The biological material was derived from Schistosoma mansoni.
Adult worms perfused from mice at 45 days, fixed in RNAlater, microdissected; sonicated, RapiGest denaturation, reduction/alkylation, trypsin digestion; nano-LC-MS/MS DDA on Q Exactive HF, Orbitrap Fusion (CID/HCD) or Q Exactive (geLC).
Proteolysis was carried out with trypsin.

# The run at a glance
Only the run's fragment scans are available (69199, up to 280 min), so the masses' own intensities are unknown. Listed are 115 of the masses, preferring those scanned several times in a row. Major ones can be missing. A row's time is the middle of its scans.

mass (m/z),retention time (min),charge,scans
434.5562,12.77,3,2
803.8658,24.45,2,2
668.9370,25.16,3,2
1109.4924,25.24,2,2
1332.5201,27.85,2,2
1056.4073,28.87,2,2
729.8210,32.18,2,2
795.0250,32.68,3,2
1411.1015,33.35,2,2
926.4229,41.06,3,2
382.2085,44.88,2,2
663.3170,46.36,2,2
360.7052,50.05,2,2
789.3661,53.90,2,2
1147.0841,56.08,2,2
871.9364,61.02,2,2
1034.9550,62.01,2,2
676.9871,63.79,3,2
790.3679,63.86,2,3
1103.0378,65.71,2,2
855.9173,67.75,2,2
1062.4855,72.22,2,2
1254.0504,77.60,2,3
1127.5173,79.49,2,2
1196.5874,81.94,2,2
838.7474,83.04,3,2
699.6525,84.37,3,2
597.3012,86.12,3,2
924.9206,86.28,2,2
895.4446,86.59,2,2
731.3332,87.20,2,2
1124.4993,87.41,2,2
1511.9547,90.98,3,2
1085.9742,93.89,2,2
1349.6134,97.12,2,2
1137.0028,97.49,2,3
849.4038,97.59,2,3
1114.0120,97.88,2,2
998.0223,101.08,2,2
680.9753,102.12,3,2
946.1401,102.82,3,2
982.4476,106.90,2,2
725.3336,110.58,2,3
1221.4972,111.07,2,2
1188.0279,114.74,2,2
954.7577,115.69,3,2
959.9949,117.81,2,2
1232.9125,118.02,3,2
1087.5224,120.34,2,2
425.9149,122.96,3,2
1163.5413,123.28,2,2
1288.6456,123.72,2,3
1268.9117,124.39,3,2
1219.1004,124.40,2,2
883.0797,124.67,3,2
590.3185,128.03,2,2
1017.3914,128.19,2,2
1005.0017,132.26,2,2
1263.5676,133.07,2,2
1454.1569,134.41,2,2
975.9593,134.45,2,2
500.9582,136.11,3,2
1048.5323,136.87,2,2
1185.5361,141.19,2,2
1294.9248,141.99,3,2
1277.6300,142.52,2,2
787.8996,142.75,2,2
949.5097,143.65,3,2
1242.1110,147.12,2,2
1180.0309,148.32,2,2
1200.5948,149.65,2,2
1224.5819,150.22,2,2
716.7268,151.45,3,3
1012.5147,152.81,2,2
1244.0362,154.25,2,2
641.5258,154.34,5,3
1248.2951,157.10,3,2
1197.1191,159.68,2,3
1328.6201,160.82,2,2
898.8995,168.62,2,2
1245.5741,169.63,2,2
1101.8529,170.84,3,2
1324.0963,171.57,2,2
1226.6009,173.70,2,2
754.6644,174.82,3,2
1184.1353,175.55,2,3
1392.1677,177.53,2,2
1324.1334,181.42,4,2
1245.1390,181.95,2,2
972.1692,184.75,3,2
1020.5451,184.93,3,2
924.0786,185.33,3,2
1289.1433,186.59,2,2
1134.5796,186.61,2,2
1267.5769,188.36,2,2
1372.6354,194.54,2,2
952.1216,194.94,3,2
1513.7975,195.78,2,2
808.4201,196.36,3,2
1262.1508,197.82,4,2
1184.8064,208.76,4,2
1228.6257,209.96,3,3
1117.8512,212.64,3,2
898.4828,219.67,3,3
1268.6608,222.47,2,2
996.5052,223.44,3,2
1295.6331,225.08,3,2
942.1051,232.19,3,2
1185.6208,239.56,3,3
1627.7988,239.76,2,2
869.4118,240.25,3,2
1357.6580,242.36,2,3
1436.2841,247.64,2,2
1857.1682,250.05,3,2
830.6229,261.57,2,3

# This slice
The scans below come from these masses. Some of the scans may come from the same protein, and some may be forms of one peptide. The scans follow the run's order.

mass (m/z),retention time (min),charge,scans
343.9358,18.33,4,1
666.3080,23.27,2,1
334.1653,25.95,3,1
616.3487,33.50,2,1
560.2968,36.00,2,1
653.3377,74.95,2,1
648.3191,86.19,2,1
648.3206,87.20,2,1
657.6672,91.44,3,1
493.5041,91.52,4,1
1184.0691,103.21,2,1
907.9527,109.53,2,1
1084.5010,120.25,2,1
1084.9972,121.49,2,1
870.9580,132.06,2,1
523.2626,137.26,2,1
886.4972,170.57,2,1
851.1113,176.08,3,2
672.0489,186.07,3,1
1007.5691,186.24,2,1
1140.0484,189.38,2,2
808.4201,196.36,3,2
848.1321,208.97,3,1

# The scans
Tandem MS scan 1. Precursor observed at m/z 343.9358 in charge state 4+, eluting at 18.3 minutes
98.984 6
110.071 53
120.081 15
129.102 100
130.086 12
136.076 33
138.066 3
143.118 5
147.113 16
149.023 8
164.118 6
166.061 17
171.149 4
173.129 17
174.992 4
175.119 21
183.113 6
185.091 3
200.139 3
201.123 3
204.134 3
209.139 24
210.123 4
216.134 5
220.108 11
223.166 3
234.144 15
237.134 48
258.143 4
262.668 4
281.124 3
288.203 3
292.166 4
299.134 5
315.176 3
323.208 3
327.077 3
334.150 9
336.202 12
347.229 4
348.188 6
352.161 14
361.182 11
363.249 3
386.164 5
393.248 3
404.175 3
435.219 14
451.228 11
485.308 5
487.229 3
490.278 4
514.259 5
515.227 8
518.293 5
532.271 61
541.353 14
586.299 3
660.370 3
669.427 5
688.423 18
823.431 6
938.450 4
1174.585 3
Rank 1: VVHVDYKPSNSK
Est. probability: 0.99
Could also be: n/a
From: Leucine aminopeptidase (M17 family) (A0A3Q0KDV4)
Peak identities: 110.071 H immonium; 129.102 y1-H2O; 130.086 y1-NH3; 136.076 Y immonium; 147.113 y1; 171.149 a2; 216.134 y2-H2O; 234.144 y2; 281.124 internal-PSN-H2O; 299.134 internal-PSN; 336.202 b3; 348.188 y3; 352.161 internal-HVD; 386.164 internal-PSNS; 435.219 y4; 451.228 internal-VHVD; 514.259 y5-H2O; 515.227 internal-HVDY; 532.271 y5; 660.370 y6; 823.431 y7; 938.450 y8; 1174.585 y10

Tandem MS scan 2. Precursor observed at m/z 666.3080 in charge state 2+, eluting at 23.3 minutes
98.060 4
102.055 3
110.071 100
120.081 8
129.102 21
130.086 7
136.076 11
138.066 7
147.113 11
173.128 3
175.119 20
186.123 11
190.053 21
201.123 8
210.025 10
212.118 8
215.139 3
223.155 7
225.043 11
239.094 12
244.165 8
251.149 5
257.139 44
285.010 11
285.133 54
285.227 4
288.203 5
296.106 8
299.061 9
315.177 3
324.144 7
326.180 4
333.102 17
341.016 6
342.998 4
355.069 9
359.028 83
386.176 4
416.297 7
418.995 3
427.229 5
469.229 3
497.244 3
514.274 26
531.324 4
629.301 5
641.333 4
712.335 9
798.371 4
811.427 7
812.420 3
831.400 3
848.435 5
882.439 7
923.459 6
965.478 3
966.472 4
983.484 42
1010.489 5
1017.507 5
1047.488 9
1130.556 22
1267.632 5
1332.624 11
Rank 1: HFTAVM(+15.99)DNGPAR
Est. probability: 0.90
Could also be: n/a
From: Leucine aminopeptidase (M17 family) (A0A3Q0KDV4)
Peak identities: 110.071 H immonium; 120.081 F immonium; 175.119 y1; 257.139 a2; 285.133 b2; 326.180 y3-NH3; 386.176 b3; 497.244 y5-NH3; 514.274 y5; 629.301 y6; 712.335 y7-CH4SO; 882.439 y9-CH4SO; 983.484 y10-CH4SO; 1047.488 y10; 1130.556 y11-CH4SO

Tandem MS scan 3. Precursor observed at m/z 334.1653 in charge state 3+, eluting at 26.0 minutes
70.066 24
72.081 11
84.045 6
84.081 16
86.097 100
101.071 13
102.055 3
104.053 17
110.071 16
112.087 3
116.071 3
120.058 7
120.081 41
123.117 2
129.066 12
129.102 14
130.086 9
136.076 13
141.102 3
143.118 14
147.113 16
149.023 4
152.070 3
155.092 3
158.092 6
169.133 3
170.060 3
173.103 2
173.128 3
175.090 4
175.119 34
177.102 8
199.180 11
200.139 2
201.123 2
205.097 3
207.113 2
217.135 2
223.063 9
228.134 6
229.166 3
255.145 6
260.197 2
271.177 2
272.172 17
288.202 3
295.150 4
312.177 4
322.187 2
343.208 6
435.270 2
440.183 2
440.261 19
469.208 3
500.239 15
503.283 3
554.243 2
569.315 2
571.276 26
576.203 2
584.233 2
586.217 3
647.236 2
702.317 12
Rank 1: AGGIMAGMHR
Est. probability: 0.99
Could also be: n/a
From: Leucine aminopeptidase (M17 family) (A0A3Q0KDV4)
Peak identities: 86.097 L/I immonium; 101.071 a2; 104.053 M immonium; 110.071 H immonium; 112.087 R-NH3 immonium; 129.066 b2; 158.092 a3; 175.119 y1; 228.134 internal-GGI; 295.150 y2-NH3; 312.177 y2; 500.239 y4; 571.276 y5; 702.317 y6

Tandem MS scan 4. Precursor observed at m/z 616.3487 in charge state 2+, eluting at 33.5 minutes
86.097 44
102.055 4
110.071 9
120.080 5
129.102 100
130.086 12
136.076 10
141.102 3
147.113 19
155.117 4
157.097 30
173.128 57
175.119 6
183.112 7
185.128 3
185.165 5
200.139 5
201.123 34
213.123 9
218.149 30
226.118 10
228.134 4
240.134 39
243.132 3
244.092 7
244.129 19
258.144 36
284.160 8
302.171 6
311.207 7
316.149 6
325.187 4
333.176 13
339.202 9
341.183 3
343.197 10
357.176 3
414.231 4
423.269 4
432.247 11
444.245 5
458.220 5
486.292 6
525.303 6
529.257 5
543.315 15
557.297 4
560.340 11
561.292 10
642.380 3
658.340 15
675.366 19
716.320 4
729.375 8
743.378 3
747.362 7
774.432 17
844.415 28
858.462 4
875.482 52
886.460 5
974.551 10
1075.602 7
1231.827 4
Rank 1: GVTVTVDKVDAK
Est. probability: 0.99
Could also be: n/a
From: Leucine aminopeptidase (M17 family) (A0A3Q0KDV4)
Peak identities: 129.102 a2; 130.086 y1-NH3; 147.113 y1; 157.097 b2; 200.139 y2-H2O; 201.123 y2-NH3; 218.149 y2; 240.134 b3-H2O; 244.129 internal-DK; 258.144 b3; 284.160 internal-TVT-H2O; 302.171 internal-TVT; 316.149 y3-NH3; 333.176 y3; 339.202 b4-H2O; 343.197 internal-VDK; 414.231 y4-H2O; 432.247 y4; 444.245 internal-TVDK; 543.315 y5-NH3; 560.340 y5; 658.340 y6-NH3; 675.366 y6; 774.432 y7; 858.462 y8-NH3; 875.482 y8; 974.551 y9; 1075.602 y10

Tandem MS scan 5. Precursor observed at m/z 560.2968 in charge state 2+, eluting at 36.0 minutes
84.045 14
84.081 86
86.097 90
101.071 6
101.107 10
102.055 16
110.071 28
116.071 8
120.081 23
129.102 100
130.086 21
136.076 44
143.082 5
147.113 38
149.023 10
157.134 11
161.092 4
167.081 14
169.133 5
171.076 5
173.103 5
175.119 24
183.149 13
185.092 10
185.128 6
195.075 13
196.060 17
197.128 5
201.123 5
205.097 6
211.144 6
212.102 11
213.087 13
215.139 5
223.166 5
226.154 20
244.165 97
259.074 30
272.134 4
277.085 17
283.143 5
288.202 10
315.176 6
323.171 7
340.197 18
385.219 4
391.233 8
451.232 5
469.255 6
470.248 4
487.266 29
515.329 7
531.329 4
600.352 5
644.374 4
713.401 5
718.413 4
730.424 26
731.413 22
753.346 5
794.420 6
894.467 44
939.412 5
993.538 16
Rank 1: EM(+15.99)LPNKFPK
Est. probability: 0.99
Could also be: n/a
From: Leucine aminopeptidase (M17 family) (A0A3Q0KDV4)
Peak identities: 84.045 E-H2O immonium; 84.081 K-NH3 immonium; 86.097 L/I immonium; 101.107 K immonium; 102.055 a1; 120.081 F immonium; 129.102 y1-H2O; 130.086 y1-NH3; 147.113 y1; 213.087 b2-CH4SO; 226.154 y2-H2O; 244.165 y2; 259.074 b2-H2O; 277.085 b2; 340.197 internal-PNK; 391.233 y3; 487.266 y8-NH3^2; 713.401 y6-NH3; 730.424 y6

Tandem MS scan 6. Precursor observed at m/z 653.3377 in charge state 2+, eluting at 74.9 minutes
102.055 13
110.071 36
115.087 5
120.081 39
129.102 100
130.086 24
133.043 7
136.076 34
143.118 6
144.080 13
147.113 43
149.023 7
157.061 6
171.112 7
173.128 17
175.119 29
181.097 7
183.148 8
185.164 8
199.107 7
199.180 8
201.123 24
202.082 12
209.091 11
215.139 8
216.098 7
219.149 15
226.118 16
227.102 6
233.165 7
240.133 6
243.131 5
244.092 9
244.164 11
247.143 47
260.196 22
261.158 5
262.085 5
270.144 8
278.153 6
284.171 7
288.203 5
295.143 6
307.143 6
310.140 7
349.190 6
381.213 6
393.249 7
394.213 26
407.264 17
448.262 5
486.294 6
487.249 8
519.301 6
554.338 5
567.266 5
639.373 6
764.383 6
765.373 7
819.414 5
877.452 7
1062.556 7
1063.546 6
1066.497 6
Rank 1: DKC(+57.02)GAAAIAGLMK
Est. probability: 0.90
Could also be: n/a
From: Leucine aminopeptidase (M17 family) (A0A3Q0KDV4)
Peak identities: 129.102 y1-H2O; 130.086 y1-NH3; 133.043 C(cam) immonium; 147.113 y1; 226.118 b2-H2O; 227.102 b2-NH3; 278.153 y2; 448.262 y4; 519.301 y5; 1062.556 y11

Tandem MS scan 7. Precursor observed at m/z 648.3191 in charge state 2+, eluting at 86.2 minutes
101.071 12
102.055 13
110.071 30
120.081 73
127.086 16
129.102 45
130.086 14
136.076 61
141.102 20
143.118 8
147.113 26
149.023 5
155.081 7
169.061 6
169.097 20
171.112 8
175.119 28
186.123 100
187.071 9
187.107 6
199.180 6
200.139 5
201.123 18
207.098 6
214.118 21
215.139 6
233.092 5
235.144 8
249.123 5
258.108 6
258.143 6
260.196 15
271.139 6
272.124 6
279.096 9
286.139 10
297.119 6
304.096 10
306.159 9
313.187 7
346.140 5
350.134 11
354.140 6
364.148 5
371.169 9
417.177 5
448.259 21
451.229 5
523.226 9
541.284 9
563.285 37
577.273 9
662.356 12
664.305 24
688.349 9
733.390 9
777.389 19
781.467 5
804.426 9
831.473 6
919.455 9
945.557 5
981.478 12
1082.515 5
Rank 1: NVYDAAVN(+0.98)GMLK
Est. probability: 0.99
Could also be: n/a
From: Leucine aminopeptidase (M17 family) (A0A3Q0KDV4)
Peak identities: 129.102 y1-H2O; 130.086 y1-NH3; 136.076 Y immonium; 147.113 y1; 186.123 a2; 214.118 b2; 258.108 internal-DAA; 260.196 y2; 272.124 internal-VN(+0.98)G; 286.139 internal-AVN(+0.98); 304.096 internal-N(+0.98)GM; 350.134 internal-YDA; 417.177 internal-N(+0.98)GML; 448.259 y4; 451.229 y9-H2O^2; 563.285 y5; 662.356 y6; 733.390 y7; 804.426 y8; 919.455 y9; 1082.515 y10

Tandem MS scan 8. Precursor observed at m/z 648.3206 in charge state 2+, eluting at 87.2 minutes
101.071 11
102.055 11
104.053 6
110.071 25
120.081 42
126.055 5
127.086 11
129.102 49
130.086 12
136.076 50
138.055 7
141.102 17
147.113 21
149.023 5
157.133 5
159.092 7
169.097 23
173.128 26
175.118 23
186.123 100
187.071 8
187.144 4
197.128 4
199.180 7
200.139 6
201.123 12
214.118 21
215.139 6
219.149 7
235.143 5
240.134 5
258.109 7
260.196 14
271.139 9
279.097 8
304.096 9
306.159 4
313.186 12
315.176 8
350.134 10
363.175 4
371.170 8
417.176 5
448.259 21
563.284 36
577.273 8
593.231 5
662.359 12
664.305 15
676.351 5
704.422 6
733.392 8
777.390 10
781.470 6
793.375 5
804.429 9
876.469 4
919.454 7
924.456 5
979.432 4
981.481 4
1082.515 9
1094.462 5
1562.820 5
The same precursor as scan 7. Recurring here: that scan's y2, y4, y5, y6, y7, y8, y9 and y10.
Rank 1: NVYDAAVN(+0.98)GMLK
Est. probability: 0.99
Could also be: n/a
From: Leucine aminopeptidase (M17 family) (A0A3Q0KDV4)
Peak identities: 104.053 M immonium; 129.102 y1-H2O; 130.086 y1-NH3; 136.076 Y immonium; 147.113 y1; 186.123 a2; 214.118 b2; 258.109 internal-DAA; 260.196 y2; 304.096 internal-N(+0.98)GM; 350.134 internal-YDA; 448.259 y4; 563.284 y5; 662.359 y6; 733.392 y7; 804.429 y8; 919.454 y9; 1082.515 y10

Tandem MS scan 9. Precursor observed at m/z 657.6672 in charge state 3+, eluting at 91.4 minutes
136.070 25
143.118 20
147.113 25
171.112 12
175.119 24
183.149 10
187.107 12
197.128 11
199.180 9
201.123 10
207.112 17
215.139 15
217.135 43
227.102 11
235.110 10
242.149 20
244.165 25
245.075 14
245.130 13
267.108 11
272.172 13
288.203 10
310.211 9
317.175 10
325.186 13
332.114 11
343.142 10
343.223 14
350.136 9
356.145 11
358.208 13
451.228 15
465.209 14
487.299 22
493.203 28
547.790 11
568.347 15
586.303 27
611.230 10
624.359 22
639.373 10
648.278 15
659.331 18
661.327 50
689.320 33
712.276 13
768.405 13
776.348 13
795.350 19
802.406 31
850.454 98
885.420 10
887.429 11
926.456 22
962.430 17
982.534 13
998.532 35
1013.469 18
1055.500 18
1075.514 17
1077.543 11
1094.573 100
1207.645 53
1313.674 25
Rank 1: FSDEVSVIPFPEHPSKR
Est. probability: 0.99
Could also be: n/a
From: Leucine aminopeptidase (M17 family) (A0A3Q0KDV4)
Peak identities: 175.119 y1; 207.112 a2; 235.110 b2; 310.211 internal-VIP; 350.136 b3; 487.299 y4; 547.790 y9^2; 624.359 y5; 850.454 y7; 1077.543 y9-NH3; 1094.573 y9; 1207.645 y10

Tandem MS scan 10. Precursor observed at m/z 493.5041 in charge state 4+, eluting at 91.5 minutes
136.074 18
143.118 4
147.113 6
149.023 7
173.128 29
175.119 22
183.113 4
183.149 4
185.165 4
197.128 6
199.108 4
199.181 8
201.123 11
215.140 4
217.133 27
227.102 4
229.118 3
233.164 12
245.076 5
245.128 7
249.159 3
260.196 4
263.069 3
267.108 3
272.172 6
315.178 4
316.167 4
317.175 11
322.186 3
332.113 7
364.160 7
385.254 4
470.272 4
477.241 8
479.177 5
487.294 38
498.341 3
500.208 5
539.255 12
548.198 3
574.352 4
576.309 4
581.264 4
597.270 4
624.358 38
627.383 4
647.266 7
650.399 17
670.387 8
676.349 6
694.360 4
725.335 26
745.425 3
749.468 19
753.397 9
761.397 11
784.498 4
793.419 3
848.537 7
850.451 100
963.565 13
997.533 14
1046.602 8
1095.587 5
Same neutral mass as scan 9, in a different charge state and at about the same time. Shared peaks include that scan's y1, y4, y5 and y7.
Rank 1: FSDEVSVIPFPEHPSKR
Est. probability: 0.90
Could also be: n/a
From: Leucine aminopeptidase (M17 family) (A0A3Q0KDV4)
Peak identities: 175.119 y1; 364.160 internal-PEH; 470.272 y4-NH3; 479.177 b4; 487.294 y4; 624.358 y5; 647.266 b6-H2O; 753.397 y6; 850.451 y7

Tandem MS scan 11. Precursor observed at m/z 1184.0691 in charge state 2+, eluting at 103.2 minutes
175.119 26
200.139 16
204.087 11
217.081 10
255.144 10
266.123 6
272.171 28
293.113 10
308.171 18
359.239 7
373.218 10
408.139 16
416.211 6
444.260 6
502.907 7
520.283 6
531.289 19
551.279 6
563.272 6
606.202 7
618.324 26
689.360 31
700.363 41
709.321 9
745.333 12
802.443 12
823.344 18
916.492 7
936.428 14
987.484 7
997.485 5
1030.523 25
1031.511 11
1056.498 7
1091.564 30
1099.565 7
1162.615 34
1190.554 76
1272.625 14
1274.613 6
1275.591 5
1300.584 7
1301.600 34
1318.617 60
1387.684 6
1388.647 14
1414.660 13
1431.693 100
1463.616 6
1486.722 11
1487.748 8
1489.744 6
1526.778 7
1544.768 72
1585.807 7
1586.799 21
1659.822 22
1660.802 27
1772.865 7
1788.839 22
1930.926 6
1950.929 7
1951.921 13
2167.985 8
Rank 1: AKSEYEDLLQC(+57.02)NNLASSATPR
Est. probability: 0.99
Could also be: n/a
From: Leucine aminopeptidase (M17 family) (A0A3Q0KDV4)
Peak identities: 175.119 y1; 200.139 b2; 217.081 internal-SE; 255.144 y2-NH3; 272.171 y2; 293.113 internal-EY; 373.218 y3; 408.139 internal-YED; 416.211 b4; 444.260 y4; 531.289 y5; 618.324 y6; 689.360 y7; 802.443 y8; 823.344 b7; 916.492 y9; 936.428 b8; 1030.523 y10; 1031.511 b9-H2O; 1190.554 y11; 1300.584 y12-H2O; 1301.600 y12-NH3; 1318.617 y12; 1414.660 y13-NH3; 1431.693 y13; 1526.778 y14-H2O; 1544.768 y14; 1659.822 y15; 1788.839 y16; 1951.921 y17; 2167.985 y19

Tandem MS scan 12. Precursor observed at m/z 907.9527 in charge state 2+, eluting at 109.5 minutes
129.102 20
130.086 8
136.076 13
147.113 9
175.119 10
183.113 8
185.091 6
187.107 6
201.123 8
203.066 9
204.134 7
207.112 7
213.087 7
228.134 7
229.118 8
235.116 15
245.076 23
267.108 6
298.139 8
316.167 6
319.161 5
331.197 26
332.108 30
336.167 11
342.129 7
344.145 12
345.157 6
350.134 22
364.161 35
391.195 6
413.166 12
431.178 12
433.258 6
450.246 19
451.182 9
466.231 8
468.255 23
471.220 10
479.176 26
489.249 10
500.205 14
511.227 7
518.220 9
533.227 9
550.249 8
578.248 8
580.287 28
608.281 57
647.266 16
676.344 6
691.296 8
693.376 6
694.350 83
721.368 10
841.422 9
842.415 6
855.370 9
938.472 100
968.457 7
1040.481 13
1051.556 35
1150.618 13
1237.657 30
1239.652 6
Relative to scan 9, this peptide measures about 156.09 Da lighter. The peaks in common include scan 9's b3. Moved by the same mass: scan 9's y7 to 694.350 (y6 here), y9 to 938.472 (y8 here), y10 to 1051.556 (y9 here).
Rank 1: FSDEVSVIPFPEHPSK
Est. probability: 0.99
Could also be: n/a
From: Leucine aminopeptidase (M17 family) (A0A3Q0KDV4)
Peak identities: 129.102 y1-H2O; 130.086 y1-NH3; 147.113 y1; 185.091 internal-PS; 187.107 internal-VS; 201.123 internal-EV-CO; 203.066 internal-SD; 207.112 a2; 229.118 internal-EV; 235.116 internal-HP; 245.076 internal-DE; 267.108 internal-EH; 331.197 y3; 332.108 internal-SDE; 344.145 internal-DEV; 350.134 b3; 364.161 internal-PEH; 431.178 internal-SDEV; 450.246 y4-H2O; 451.182 a4; 468.255 y4; 471.220 internal-PFPE; 479.176 b4; 511.227 internal-FPEH; 550.249 a5; 578.248 b5; 608.281 internal-PFPEH; 647.266 b6-H2O; 676.344 y6-H2O; 694.350 y6; 841.422 y7; 938.472 y8; 1051.556 y9; 1150.618 y10; 1237.657 y11

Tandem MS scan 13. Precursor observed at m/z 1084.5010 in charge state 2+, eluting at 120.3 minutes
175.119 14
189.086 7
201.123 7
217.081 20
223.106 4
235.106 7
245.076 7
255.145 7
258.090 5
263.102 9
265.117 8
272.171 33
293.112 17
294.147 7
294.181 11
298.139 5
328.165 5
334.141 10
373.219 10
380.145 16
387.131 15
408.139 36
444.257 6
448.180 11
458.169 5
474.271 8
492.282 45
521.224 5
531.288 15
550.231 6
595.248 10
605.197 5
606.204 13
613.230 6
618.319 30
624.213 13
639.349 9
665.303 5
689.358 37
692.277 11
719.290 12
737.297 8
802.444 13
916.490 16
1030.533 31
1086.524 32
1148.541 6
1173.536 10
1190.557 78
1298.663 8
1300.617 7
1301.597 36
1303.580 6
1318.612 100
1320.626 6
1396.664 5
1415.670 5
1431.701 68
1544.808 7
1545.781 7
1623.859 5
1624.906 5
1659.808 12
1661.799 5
Relative to scan 11, this peptide measures about 199.14 Da lighter. Recurring here: scan 11's y7, y8, y9, y10, y11, y12, y13 and y15. Shifted by that mass: that scan's b4 to 217.081 (b2 here), b7 to 624.213 (b5 here), b8 to 737.297 (b6 here).
Rank 1: SEYEDLLQC(+57.02)NNLASSATPR
Est. probability: 0.99
Could also be: n/a
From: Leucine aminopeptidase (M17 family) (A0A3Q0KDV4)
Peak identities: 175.119 y1; 189.086 a2; 217.081 b2; 245.076 internal-ED; 255.145 y2-NH3; 265.117 internal-EY-CO; 272.171 y2; 293.112 internal-EY; 373.219 y3; 380.145 b3; 408.139 internal-YED; 444.257 y4; 521.224 internal-YEDL; 531.288 y5; 606.204 b5-H2O; 618.319 y6; 624.213 b5; 689.358 y7; 719.290 b6-H2O; 737.297 b6; 802.444 y8; 916.490 y9; 1030.533 y10; 1173.536 y11-NH3; 1190.557 y11; 1300.617 y12-H2O; 1301.597 y12-NH3; 1318.612 y12; 1431.701 y13; 1659.808 y15

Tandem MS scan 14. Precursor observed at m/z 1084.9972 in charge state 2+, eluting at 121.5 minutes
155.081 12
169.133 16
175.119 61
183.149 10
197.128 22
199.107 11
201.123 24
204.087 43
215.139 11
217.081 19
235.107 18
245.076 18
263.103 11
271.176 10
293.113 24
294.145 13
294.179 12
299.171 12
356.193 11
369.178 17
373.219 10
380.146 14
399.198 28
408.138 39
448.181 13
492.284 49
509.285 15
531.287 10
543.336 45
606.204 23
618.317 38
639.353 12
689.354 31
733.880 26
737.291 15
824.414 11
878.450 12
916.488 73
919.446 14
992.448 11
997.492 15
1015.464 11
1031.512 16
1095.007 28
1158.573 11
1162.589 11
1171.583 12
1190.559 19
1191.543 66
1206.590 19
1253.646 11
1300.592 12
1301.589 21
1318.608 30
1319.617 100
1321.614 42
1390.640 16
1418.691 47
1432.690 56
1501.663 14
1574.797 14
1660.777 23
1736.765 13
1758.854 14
Relative to scan 13, the neutral mass is about 0.99 Da heavier. The peaks in common include that scan's b3, b6, y1, y3, y5, y6, y7 and y9. Moved by the same mass: scan 13's y10 to 1031.512, y11 to 1191.543, y12 to 1319.617, y13 to 1432.690, y15 to 1660.777.
Rank 1: SEYEDLLQC(+57.02)N(+0.98)NLASSATPR
Est. probability: 0.98
Could also be: n/a
From: Leucine aminopeptidase (M17 family) (A0A3Q0KDV4)
Peak identities: 175.119 y1; 217.081 b2; 299.171 internal-NLA; 356.193 y3-NH3; 373.219 y3; 380.146 b3; 408.138 internal-YED; 531.287 y5; 606.204 b5-H2O; 618.317 y6; 689.354 y7; 737.291 b6; 916.488 y9; 1031.512 y10; 1191.543 y11; 1301.589 y12-H2O; 1319.617 y12; 1432.690 y13; 1660.777 y15

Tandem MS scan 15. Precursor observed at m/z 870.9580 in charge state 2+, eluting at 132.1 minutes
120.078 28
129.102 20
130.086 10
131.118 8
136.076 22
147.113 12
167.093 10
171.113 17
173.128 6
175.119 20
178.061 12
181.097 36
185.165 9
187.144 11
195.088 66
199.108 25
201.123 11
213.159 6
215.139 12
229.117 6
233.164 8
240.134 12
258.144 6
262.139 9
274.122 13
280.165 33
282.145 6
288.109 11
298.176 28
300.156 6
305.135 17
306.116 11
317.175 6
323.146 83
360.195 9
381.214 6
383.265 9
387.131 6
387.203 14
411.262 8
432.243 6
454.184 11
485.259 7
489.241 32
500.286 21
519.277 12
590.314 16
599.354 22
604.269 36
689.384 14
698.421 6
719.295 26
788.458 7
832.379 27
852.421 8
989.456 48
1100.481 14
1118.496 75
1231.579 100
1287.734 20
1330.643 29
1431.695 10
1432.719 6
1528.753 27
Rank 1: GHQMPAAFLVVASGLDK
Est. probability: 0.99
Could also be: n/a
From: Leucine aminopeptidase (M17 family) (A0A3Q0KDV4)
Peak identities: 120.078 F immonium; 129.102 y1-H2O; 130.086 y1-NH3; 147.113 y1; 167.093 a2; 195.088 b2; 240.134 internal-PAA; 258.144 internal-VAS; 262.139 y2; 305.135 b3-H2O; 306.116 b3-NH3; 323.146 b3; 383.265 internal-LVVA; 387.203 internal-PAAF; 432.243 y4; 454.184 b4; 500.286 internal-PAAFL; 519.277 y5; 590.314 y6; 599.354 internal-PAAFLV; 604.269 b6-H2O; 689.384 y7; 788.458 y8; 1287.734 y13

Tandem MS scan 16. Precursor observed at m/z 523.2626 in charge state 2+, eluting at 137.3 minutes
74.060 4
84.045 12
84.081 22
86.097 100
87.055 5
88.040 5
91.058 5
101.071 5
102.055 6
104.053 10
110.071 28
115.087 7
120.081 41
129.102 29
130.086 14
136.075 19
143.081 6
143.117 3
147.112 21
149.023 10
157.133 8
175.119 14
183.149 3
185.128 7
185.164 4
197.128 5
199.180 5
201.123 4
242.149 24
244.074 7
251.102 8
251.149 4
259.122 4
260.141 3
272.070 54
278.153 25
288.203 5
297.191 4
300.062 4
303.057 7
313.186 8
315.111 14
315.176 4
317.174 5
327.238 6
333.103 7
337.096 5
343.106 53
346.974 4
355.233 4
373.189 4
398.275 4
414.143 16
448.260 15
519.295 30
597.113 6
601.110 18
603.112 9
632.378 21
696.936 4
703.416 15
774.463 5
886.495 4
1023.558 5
Compared with scan 6, this peptide measures about 260.15 Da lighter. The peaks in common include scan 6's y1, y2, y4 and y5.
Rank 1: C(+39.99)GAAAIAGLMK
Est. probability: 0.70
Could also be: n/a
From: Leucine aminopeptidase (M17 family) (A0A3Q0KDV4), if the peptide is right
Peak identities: 84.081 K-NH3 immonium; 86.097 L/I immonium; 104.053 M immonium; 115.087 internal-AA-CO; 129.102 y1-H2O; 130.086 y1-NH3; 143.081 internal-AA; 147.112 y1; 157.133 internal-AI-CO; 185.128 internal-AI; 242.149 internal-IAG; 244.074 a3; 260.141 y2-H2O; 272.070 b3; 278.153 y2; 313.186 internal-AIAG; 315.111 a4; 343.106 b4; 355.233 internal-IAGL; 373.189 internal-AGLM; 414.143 b5; 448.260 y4; 519.295 y5; 632.378 y6; 703.416 y7

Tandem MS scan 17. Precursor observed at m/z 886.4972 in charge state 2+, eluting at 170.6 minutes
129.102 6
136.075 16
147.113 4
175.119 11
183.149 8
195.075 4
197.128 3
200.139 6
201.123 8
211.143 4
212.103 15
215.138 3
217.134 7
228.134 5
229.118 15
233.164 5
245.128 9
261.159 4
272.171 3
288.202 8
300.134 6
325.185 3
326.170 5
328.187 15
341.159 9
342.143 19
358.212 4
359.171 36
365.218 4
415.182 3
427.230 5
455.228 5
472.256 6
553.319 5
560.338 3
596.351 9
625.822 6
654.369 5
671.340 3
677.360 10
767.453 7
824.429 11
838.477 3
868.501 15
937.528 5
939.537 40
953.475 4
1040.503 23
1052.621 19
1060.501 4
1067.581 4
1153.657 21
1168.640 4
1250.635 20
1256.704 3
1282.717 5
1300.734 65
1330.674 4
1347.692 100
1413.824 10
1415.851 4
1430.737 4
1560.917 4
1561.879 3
Rank 1: NPFIFTIATLTGHAIR
Est. probability: 0.99
Could also be: n/a
From: Leucine aminopeptidase (M17 family) (A0A3Q0KDV4)
Peak identities: 175.119 y1; 195.075 b2-NH3; 197.128 internal-TI-H2O; 212.103 b2; 215.138 internal-TI; 217.134 internal-PF-CO; 233.164 internal-FI-CO; 245.128 internal-PF; 261.159 internal-FI; 288.202 y2; 341.159 b3-H2O; 342.143 b3-NH3; 358.212 internal-PFI; 359.171 b3; 455.228 b4-NH3; 472.256 b4; 553.319 y5; 654.369 y6; 767.453 y7; 868.501 y8; 939.537 y9; 1052.621 y10; 1153.657 y11; 1282.717 y12-H2O; 1300.734 y12; 1413.824 y13

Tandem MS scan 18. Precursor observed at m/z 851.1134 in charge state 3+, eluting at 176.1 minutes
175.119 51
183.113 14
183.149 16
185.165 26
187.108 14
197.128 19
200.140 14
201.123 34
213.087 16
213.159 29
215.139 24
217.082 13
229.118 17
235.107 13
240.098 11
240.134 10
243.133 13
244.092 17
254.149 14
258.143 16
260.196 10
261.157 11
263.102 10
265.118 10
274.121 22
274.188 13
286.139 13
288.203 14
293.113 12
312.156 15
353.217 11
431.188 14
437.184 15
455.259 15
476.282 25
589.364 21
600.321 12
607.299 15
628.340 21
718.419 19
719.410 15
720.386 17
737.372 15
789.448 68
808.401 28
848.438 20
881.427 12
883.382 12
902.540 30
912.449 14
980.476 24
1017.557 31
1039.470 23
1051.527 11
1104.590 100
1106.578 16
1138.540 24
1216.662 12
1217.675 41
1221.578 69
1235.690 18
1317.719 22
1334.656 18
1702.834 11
Rank 1: KVSYELQNSGDLISDIAEISTIR
Est. probability: 0.99
Could also be: n/a
From: Leucine aminopeptidase (M17 family) (A0A3Q0KDV4)
Peak identities: 175.119 y1; 183.113 internal-IS-H2O; 187.108 internal-VS; 197.128 internal-TI-H2O; 201.123 internal-IS; 215.139 internal-TI; 229.118 internal-DL; 243.133 internal-EL; 265.118 internal-YE-CO; 286.139 internal-GDL; 288.203 y2; 293.113 internal-YE; 476.282 y4; 589.364 y5; 607.299 b5; 718.419 y6; 720.386 b6; 789.448 y7; 848.438 b7; 902.540 y8; 1017.557 y9; 1104.590 y10; 1217.675 y11; 1221.578 b11; 1334.656 b12

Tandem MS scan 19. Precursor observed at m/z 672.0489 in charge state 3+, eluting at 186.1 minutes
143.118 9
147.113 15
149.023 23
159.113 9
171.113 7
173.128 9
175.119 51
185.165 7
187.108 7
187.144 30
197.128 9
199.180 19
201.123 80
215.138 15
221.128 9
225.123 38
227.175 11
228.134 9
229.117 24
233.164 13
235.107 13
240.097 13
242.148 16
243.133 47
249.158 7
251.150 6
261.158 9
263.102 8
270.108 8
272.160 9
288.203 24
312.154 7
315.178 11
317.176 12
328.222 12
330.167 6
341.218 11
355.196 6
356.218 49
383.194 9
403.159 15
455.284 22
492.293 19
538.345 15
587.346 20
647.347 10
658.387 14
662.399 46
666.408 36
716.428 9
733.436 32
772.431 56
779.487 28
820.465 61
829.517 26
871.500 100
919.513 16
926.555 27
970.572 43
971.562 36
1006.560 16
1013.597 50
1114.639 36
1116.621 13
Rank 1: TIGLLQPDGISVSAGLAFVR
Est. probability: 0.90
Could also be: n/a
From: Leucine aminopeptidase (M17 family) (A0A3Q0KDV4)
Peak identities: 175.119 y1; 187.144 a2; 197.128 b2-H2O; 215.138 b2; 242.148 internal-AGL; 270.108 internal-PDG; 272.160 b3; 383.194 internal-PDGI; 492.293 y4; 662.399 y6; 733.436 y7; 820.465 y8; 1006.560 y10
Probable co-eluting peptide: DITSFIQHLLR [z=2] - 229.117 b2; 288.203 y2; 330.167 b3; 538.345 y4; 666.408 y5; 779.487 y6; 926.555 y7; 1114.639 y9

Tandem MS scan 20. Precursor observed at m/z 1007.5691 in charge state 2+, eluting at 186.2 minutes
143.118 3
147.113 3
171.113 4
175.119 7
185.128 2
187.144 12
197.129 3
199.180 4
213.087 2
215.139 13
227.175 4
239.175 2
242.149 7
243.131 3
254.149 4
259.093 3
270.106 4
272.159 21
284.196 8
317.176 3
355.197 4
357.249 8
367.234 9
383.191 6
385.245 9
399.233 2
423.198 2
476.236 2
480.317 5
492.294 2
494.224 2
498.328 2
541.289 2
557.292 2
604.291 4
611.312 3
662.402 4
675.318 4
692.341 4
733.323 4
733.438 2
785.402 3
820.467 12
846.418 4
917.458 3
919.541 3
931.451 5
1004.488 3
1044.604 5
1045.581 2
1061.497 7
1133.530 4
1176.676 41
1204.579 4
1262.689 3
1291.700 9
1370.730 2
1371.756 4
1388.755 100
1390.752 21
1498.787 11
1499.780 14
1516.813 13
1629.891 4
The same neutral mass as scan 19, at another charge and at about the same time. Recurring here: that scan's b2, b3, y1, y4, y6, y7 and y8.
Rank 1: TIGLLQPDGISVSAGLAFVR
Est. probability: 0.99
Could also be: n/a
From: Leucine aminopeptidase (M17 family) (A0A3Q0KDV4)
Peak identities: 143.118 internal-IG-CO; 171.113 internal-IG; 175.119 y1; 185.128 internal-LA; 187.144 a2; 197.129 b2-H2O; 199.180 internal-LL-CO; 213.087 internal-PD; 215.139 b2; 227.175 internal-LL; 242.149 internal-LQ; 254.149 b3-H2O; 270.106 internal-PDG; 272.159 b3; 284.196 internal-IGL; 357.249 a4; 367.234 b4-H2O; 383.191 internal-PDGI; 385.245 b4; 480.317 b5-H2O; 492.294 y4; 498.328 b5; 662.402 y6; 733.438 y7; 820.467 y8; 919.541 y9; 1176.676 y12; 1291.700 y13; 1370.730 y14-H2O; 1388.755 y14; 1499.780 y15-NH3; 1516.813 y15; 1629.891 y16

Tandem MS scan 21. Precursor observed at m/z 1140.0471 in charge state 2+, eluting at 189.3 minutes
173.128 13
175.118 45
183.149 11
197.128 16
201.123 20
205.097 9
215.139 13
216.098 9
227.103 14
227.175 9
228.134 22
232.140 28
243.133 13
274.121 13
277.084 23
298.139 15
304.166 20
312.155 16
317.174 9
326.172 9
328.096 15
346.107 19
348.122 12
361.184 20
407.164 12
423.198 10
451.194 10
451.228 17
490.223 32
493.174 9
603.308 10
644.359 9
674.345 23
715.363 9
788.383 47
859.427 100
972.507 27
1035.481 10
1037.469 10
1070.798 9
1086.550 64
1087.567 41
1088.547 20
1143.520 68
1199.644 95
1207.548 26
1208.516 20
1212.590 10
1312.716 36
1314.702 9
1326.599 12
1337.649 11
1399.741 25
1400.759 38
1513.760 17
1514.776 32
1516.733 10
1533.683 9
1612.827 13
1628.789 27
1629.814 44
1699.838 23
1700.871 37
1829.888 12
Rank 1: FGVM(+15.99)EADNSLLNIANAIEEGR
Est. probability: 0.98
Could also be: n/a
From: Leucine aminopeptidase (M17 family) (A0A3Q0KDV4)
Peak identities: 173.128 internal-SL-CO; 175.118 y1; 201.123 internal-SL; 205.097 b2; 215.139 internal-IE-CO; 227.175 internal-LL; 228.134 internal-LN; 232.140 y2; 243.133 internal-IE; 277.084 internal-M(+15.99)E; 304.166 b3; 348.122 internal-M(+15.99)EA; 361.184 y3; 451.194 b4; 490.223 y4; 603.308 y5; 674.345 y6; 788.383 y7; 859.427 y8; 972.507 y9; 1086.550 y10; 1199.644 y11; 1312.716 y12; 1399.741 y13; 1699.838 y16

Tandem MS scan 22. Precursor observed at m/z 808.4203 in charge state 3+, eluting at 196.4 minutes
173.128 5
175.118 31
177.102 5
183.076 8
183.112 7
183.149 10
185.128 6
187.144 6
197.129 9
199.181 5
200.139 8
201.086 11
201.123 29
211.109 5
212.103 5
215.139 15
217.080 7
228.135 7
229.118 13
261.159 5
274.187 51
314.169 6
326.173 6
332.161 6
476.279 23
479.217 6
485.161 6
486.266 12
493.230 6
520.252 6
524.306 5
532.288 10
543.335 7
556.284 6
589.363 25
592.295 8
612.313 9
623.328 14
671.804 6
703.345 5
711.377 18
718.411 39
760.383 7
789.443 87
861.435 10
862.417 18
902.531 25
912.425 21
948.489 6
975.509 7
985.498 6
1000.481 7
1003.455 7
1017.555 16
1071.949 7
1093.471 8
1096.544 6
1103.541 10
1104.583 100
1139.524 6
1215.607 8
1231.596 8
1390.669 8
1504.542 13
Relative to scan 18, the neutral mass is about 128.08 Da lighter. Recurring here: scan 18's y1, y4, y5, y6, y7, y8, y9 and y10. Moved by the same mass: that scan's b5 to 479.217 (b4 here), b6 to 592.295 (b5 here).
Rank 1: VSYELQNSGDLISDIAEISTIR
Est. probability: 0.90
Could also be: n/a
From: Leucine aminopeptidase (M17 family) (A0A3Q0KDV4)
Peak identities: 173.128 internal-IS-CO; 175.118 y1; 183.076 internal-AE-H2O; 183.112 internal-IS-H2O; 185.128 internal-IA; 187.144 internal-TI-CO; 197.129 internal-TI-H2O; 201.086 internal-AE; 201.123 internal-IS; 215.139 internal-TI; 229.118 internal-DL; 314.169 internal-IAE; 332.161 b3-H2O; 476.279 y4; 479.217 b4; 493.230 internal-SYEL; 589.363 y5; 592.295 b5; 718.411 y6; 789.443 y7; 902.531 y8; 1017.555 y9; 1093.471 b10; 1104.583 y10

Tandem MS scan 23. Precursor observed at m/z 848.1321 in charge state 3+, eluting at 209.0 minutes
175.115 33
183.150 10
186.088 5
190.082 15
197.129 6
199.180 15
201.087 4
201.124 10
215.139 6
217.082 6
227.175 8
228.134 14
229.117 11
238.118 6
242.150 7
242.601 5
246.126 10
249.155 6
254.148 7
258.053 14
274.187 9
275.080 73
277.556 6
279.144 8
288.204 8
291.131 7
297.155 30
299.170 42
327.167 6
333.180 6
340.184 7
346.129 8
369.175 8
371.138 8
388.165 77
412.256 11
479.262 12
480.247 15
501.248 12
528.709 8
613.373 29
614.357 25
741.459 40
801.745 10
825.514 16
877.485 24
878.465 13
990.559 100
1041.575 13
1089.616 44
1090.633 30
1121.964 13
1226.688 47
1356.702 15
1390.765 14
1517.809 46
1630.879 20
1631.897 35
Rank 1: NC(+57.02)LLLNAILGAYHVLYTPLEVR
Est. probability: 0.99
Could also be: n/a
From: Leucine aminopeptidase (M17 family) (A0A3Q0KDV4)
Peak identities: 175.115 y1; 186.088 internal-NA; 199.180 internal-LL-CO; 201.124 internal-EV-CO; 227.175 internal-LL; 228.134 internal-LN; 229.117 internal-EV; 242.150 internal-LGA; 258.053 b2-NH3; 274.187 y2; 275.080 b2; 299.170 internal-LNA; 340.184 internal-PLE; 371.138 b3-NH3; 388.165 b3; 412.256 internal-LLNA; 501.248 b4; 613.373 y5; 877.485 y7; 990.559 y8; 1089.616 y9; 1226.688 y10; 1517.809 y13; 1630.879 y14

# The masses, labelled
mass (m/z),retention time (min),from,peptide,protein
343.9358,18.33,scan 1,VVHVDYKPSNSK,Leucine aminopeptidase (M17 family) (A0A3Q0KDV4)
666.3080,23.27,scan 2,HFTAVM(+15.99)DNGPAR,Leucine aminopeptidase (M17 family) (A0A3Q0KDV4)
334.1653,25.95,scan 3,AGGIMAGMHR,Leucine aminopeptidase (M17 family) (A0A3Q0KDV4)
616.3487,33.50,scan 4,GVTVTVDKVDAK,Leucine aminopeptidase (M17 family) (A0A3Q0KDV4)
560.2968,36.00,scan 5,EM(+15.99)LPNKFPK,Leucine aminopeptidase (M17 family) (A0A3Q0KDV4)
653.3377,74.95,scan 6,DKC(+57.02)GAAAIAGLMK,Leucine aminopeptidase (M17 family) (A0A3Q0KDV4)
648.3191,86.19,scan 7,NVYDAAVN(+0.98)GMLK,Leucine aminopeptidase (M17 family) (A0A3Q0KDV4)
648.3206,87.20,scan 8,NVYDAAVN(+0.98)GMLK,Leucine aminopeptidase (M17 family) (A0A3Q0KDV4)
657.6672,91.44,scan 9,FSDEVSVIPFPEHPSKR,Leucine aminopeptidase (M17 family) (A0A3Q0KDV4)
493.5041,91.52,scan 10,FSDEVSVIPFPEHPSKR,Leucine aminopeptidase (M17 family) (A0A3Q0KDV4)
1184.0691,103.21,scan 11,AKSEYEDLLQC(+57.02)NNLASSATPR,Leucine aminopeptidase (M17 family) (A0A3Q0KDV4)
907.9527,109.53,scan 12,FSDEVSVIPFPEHPSK,Leucine aminopeptidase (M17 family) (A0A3Q0KDV4)
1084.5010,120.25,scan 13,SEYEDLLQC(+57.02)NNLASSATPR,Leucine aminopeptidase (M17 family) (A0A3Q0KDV4)
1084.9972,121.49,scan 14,SEYEDLLQC(+57.02)N(+0.98)NLASSATPR,Leucine aminopeptidase (M17 family) (A0A3Q0KDV4)
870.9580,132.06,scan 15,GHQMPAAFLVVASGLDK,Leucine aminopeptidase (M17 family) (A0A3Q0KDV4)
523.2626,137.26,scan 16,C(+39.99)GAAAIAGLMK (uncertain),"Leucine aminopeptidase (M17 family) (A0A3Q0KDV4), if the peptide is right"
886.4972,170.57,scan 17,NPFIFTIATLTGHAIR,Leucine aminopeptidase (M17 family) (A0A3Q0KDV4)
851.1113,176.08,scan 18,KVSYELQNSGDLISDIAEISTIR,Leucine aminopeptidase (M17 family) (A0A3Q0KDV4)
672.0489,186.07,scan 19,TIGLLQPDGISVSAGLAFVR,Leucine aminopeptidase (M17 family) (A0A3Q0KDV4)
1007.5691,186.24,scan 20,TIGLLQPDGISVSAGLAFVR,Leucine aminopeptidase (M17 family) (A0A3Q0KDV4)
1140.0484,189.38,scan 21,FGVM(+15.99)EADNSLLNIANAIEEGR,Leucine aminopeptidase (M17 family) (A0A3Q0KDV4)
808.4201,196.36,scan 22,VSYELQNSGDLISDIAEISTIR,Leucine aminopeptidase (M17 family) (A0A3Q0KDV4)
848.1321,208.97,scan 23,NC(+57.02)LLLNAILGAYHVLYTPLEVR,Leucine aminopeptidase (M17 family) (A0A3Q0KDV4)

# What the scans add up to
- Scans 1, 2, 3, 4, 5, 6, 7, 8, 9, 10, 11, 12, 13, 14, 15, 17, 18, 19, 20, 21, 22 and 23: 18 peptides of Leucine aminopeptidase (M17 family) (A0A3Q0KDV4). These scans cover residues 54-70, 88-99, 128-158, 162-182, 214-225, 247-258, 282-324, 375-390, 394-405, 408-430 and 439-476 of its 523 residues. Scan 16 may belong here too.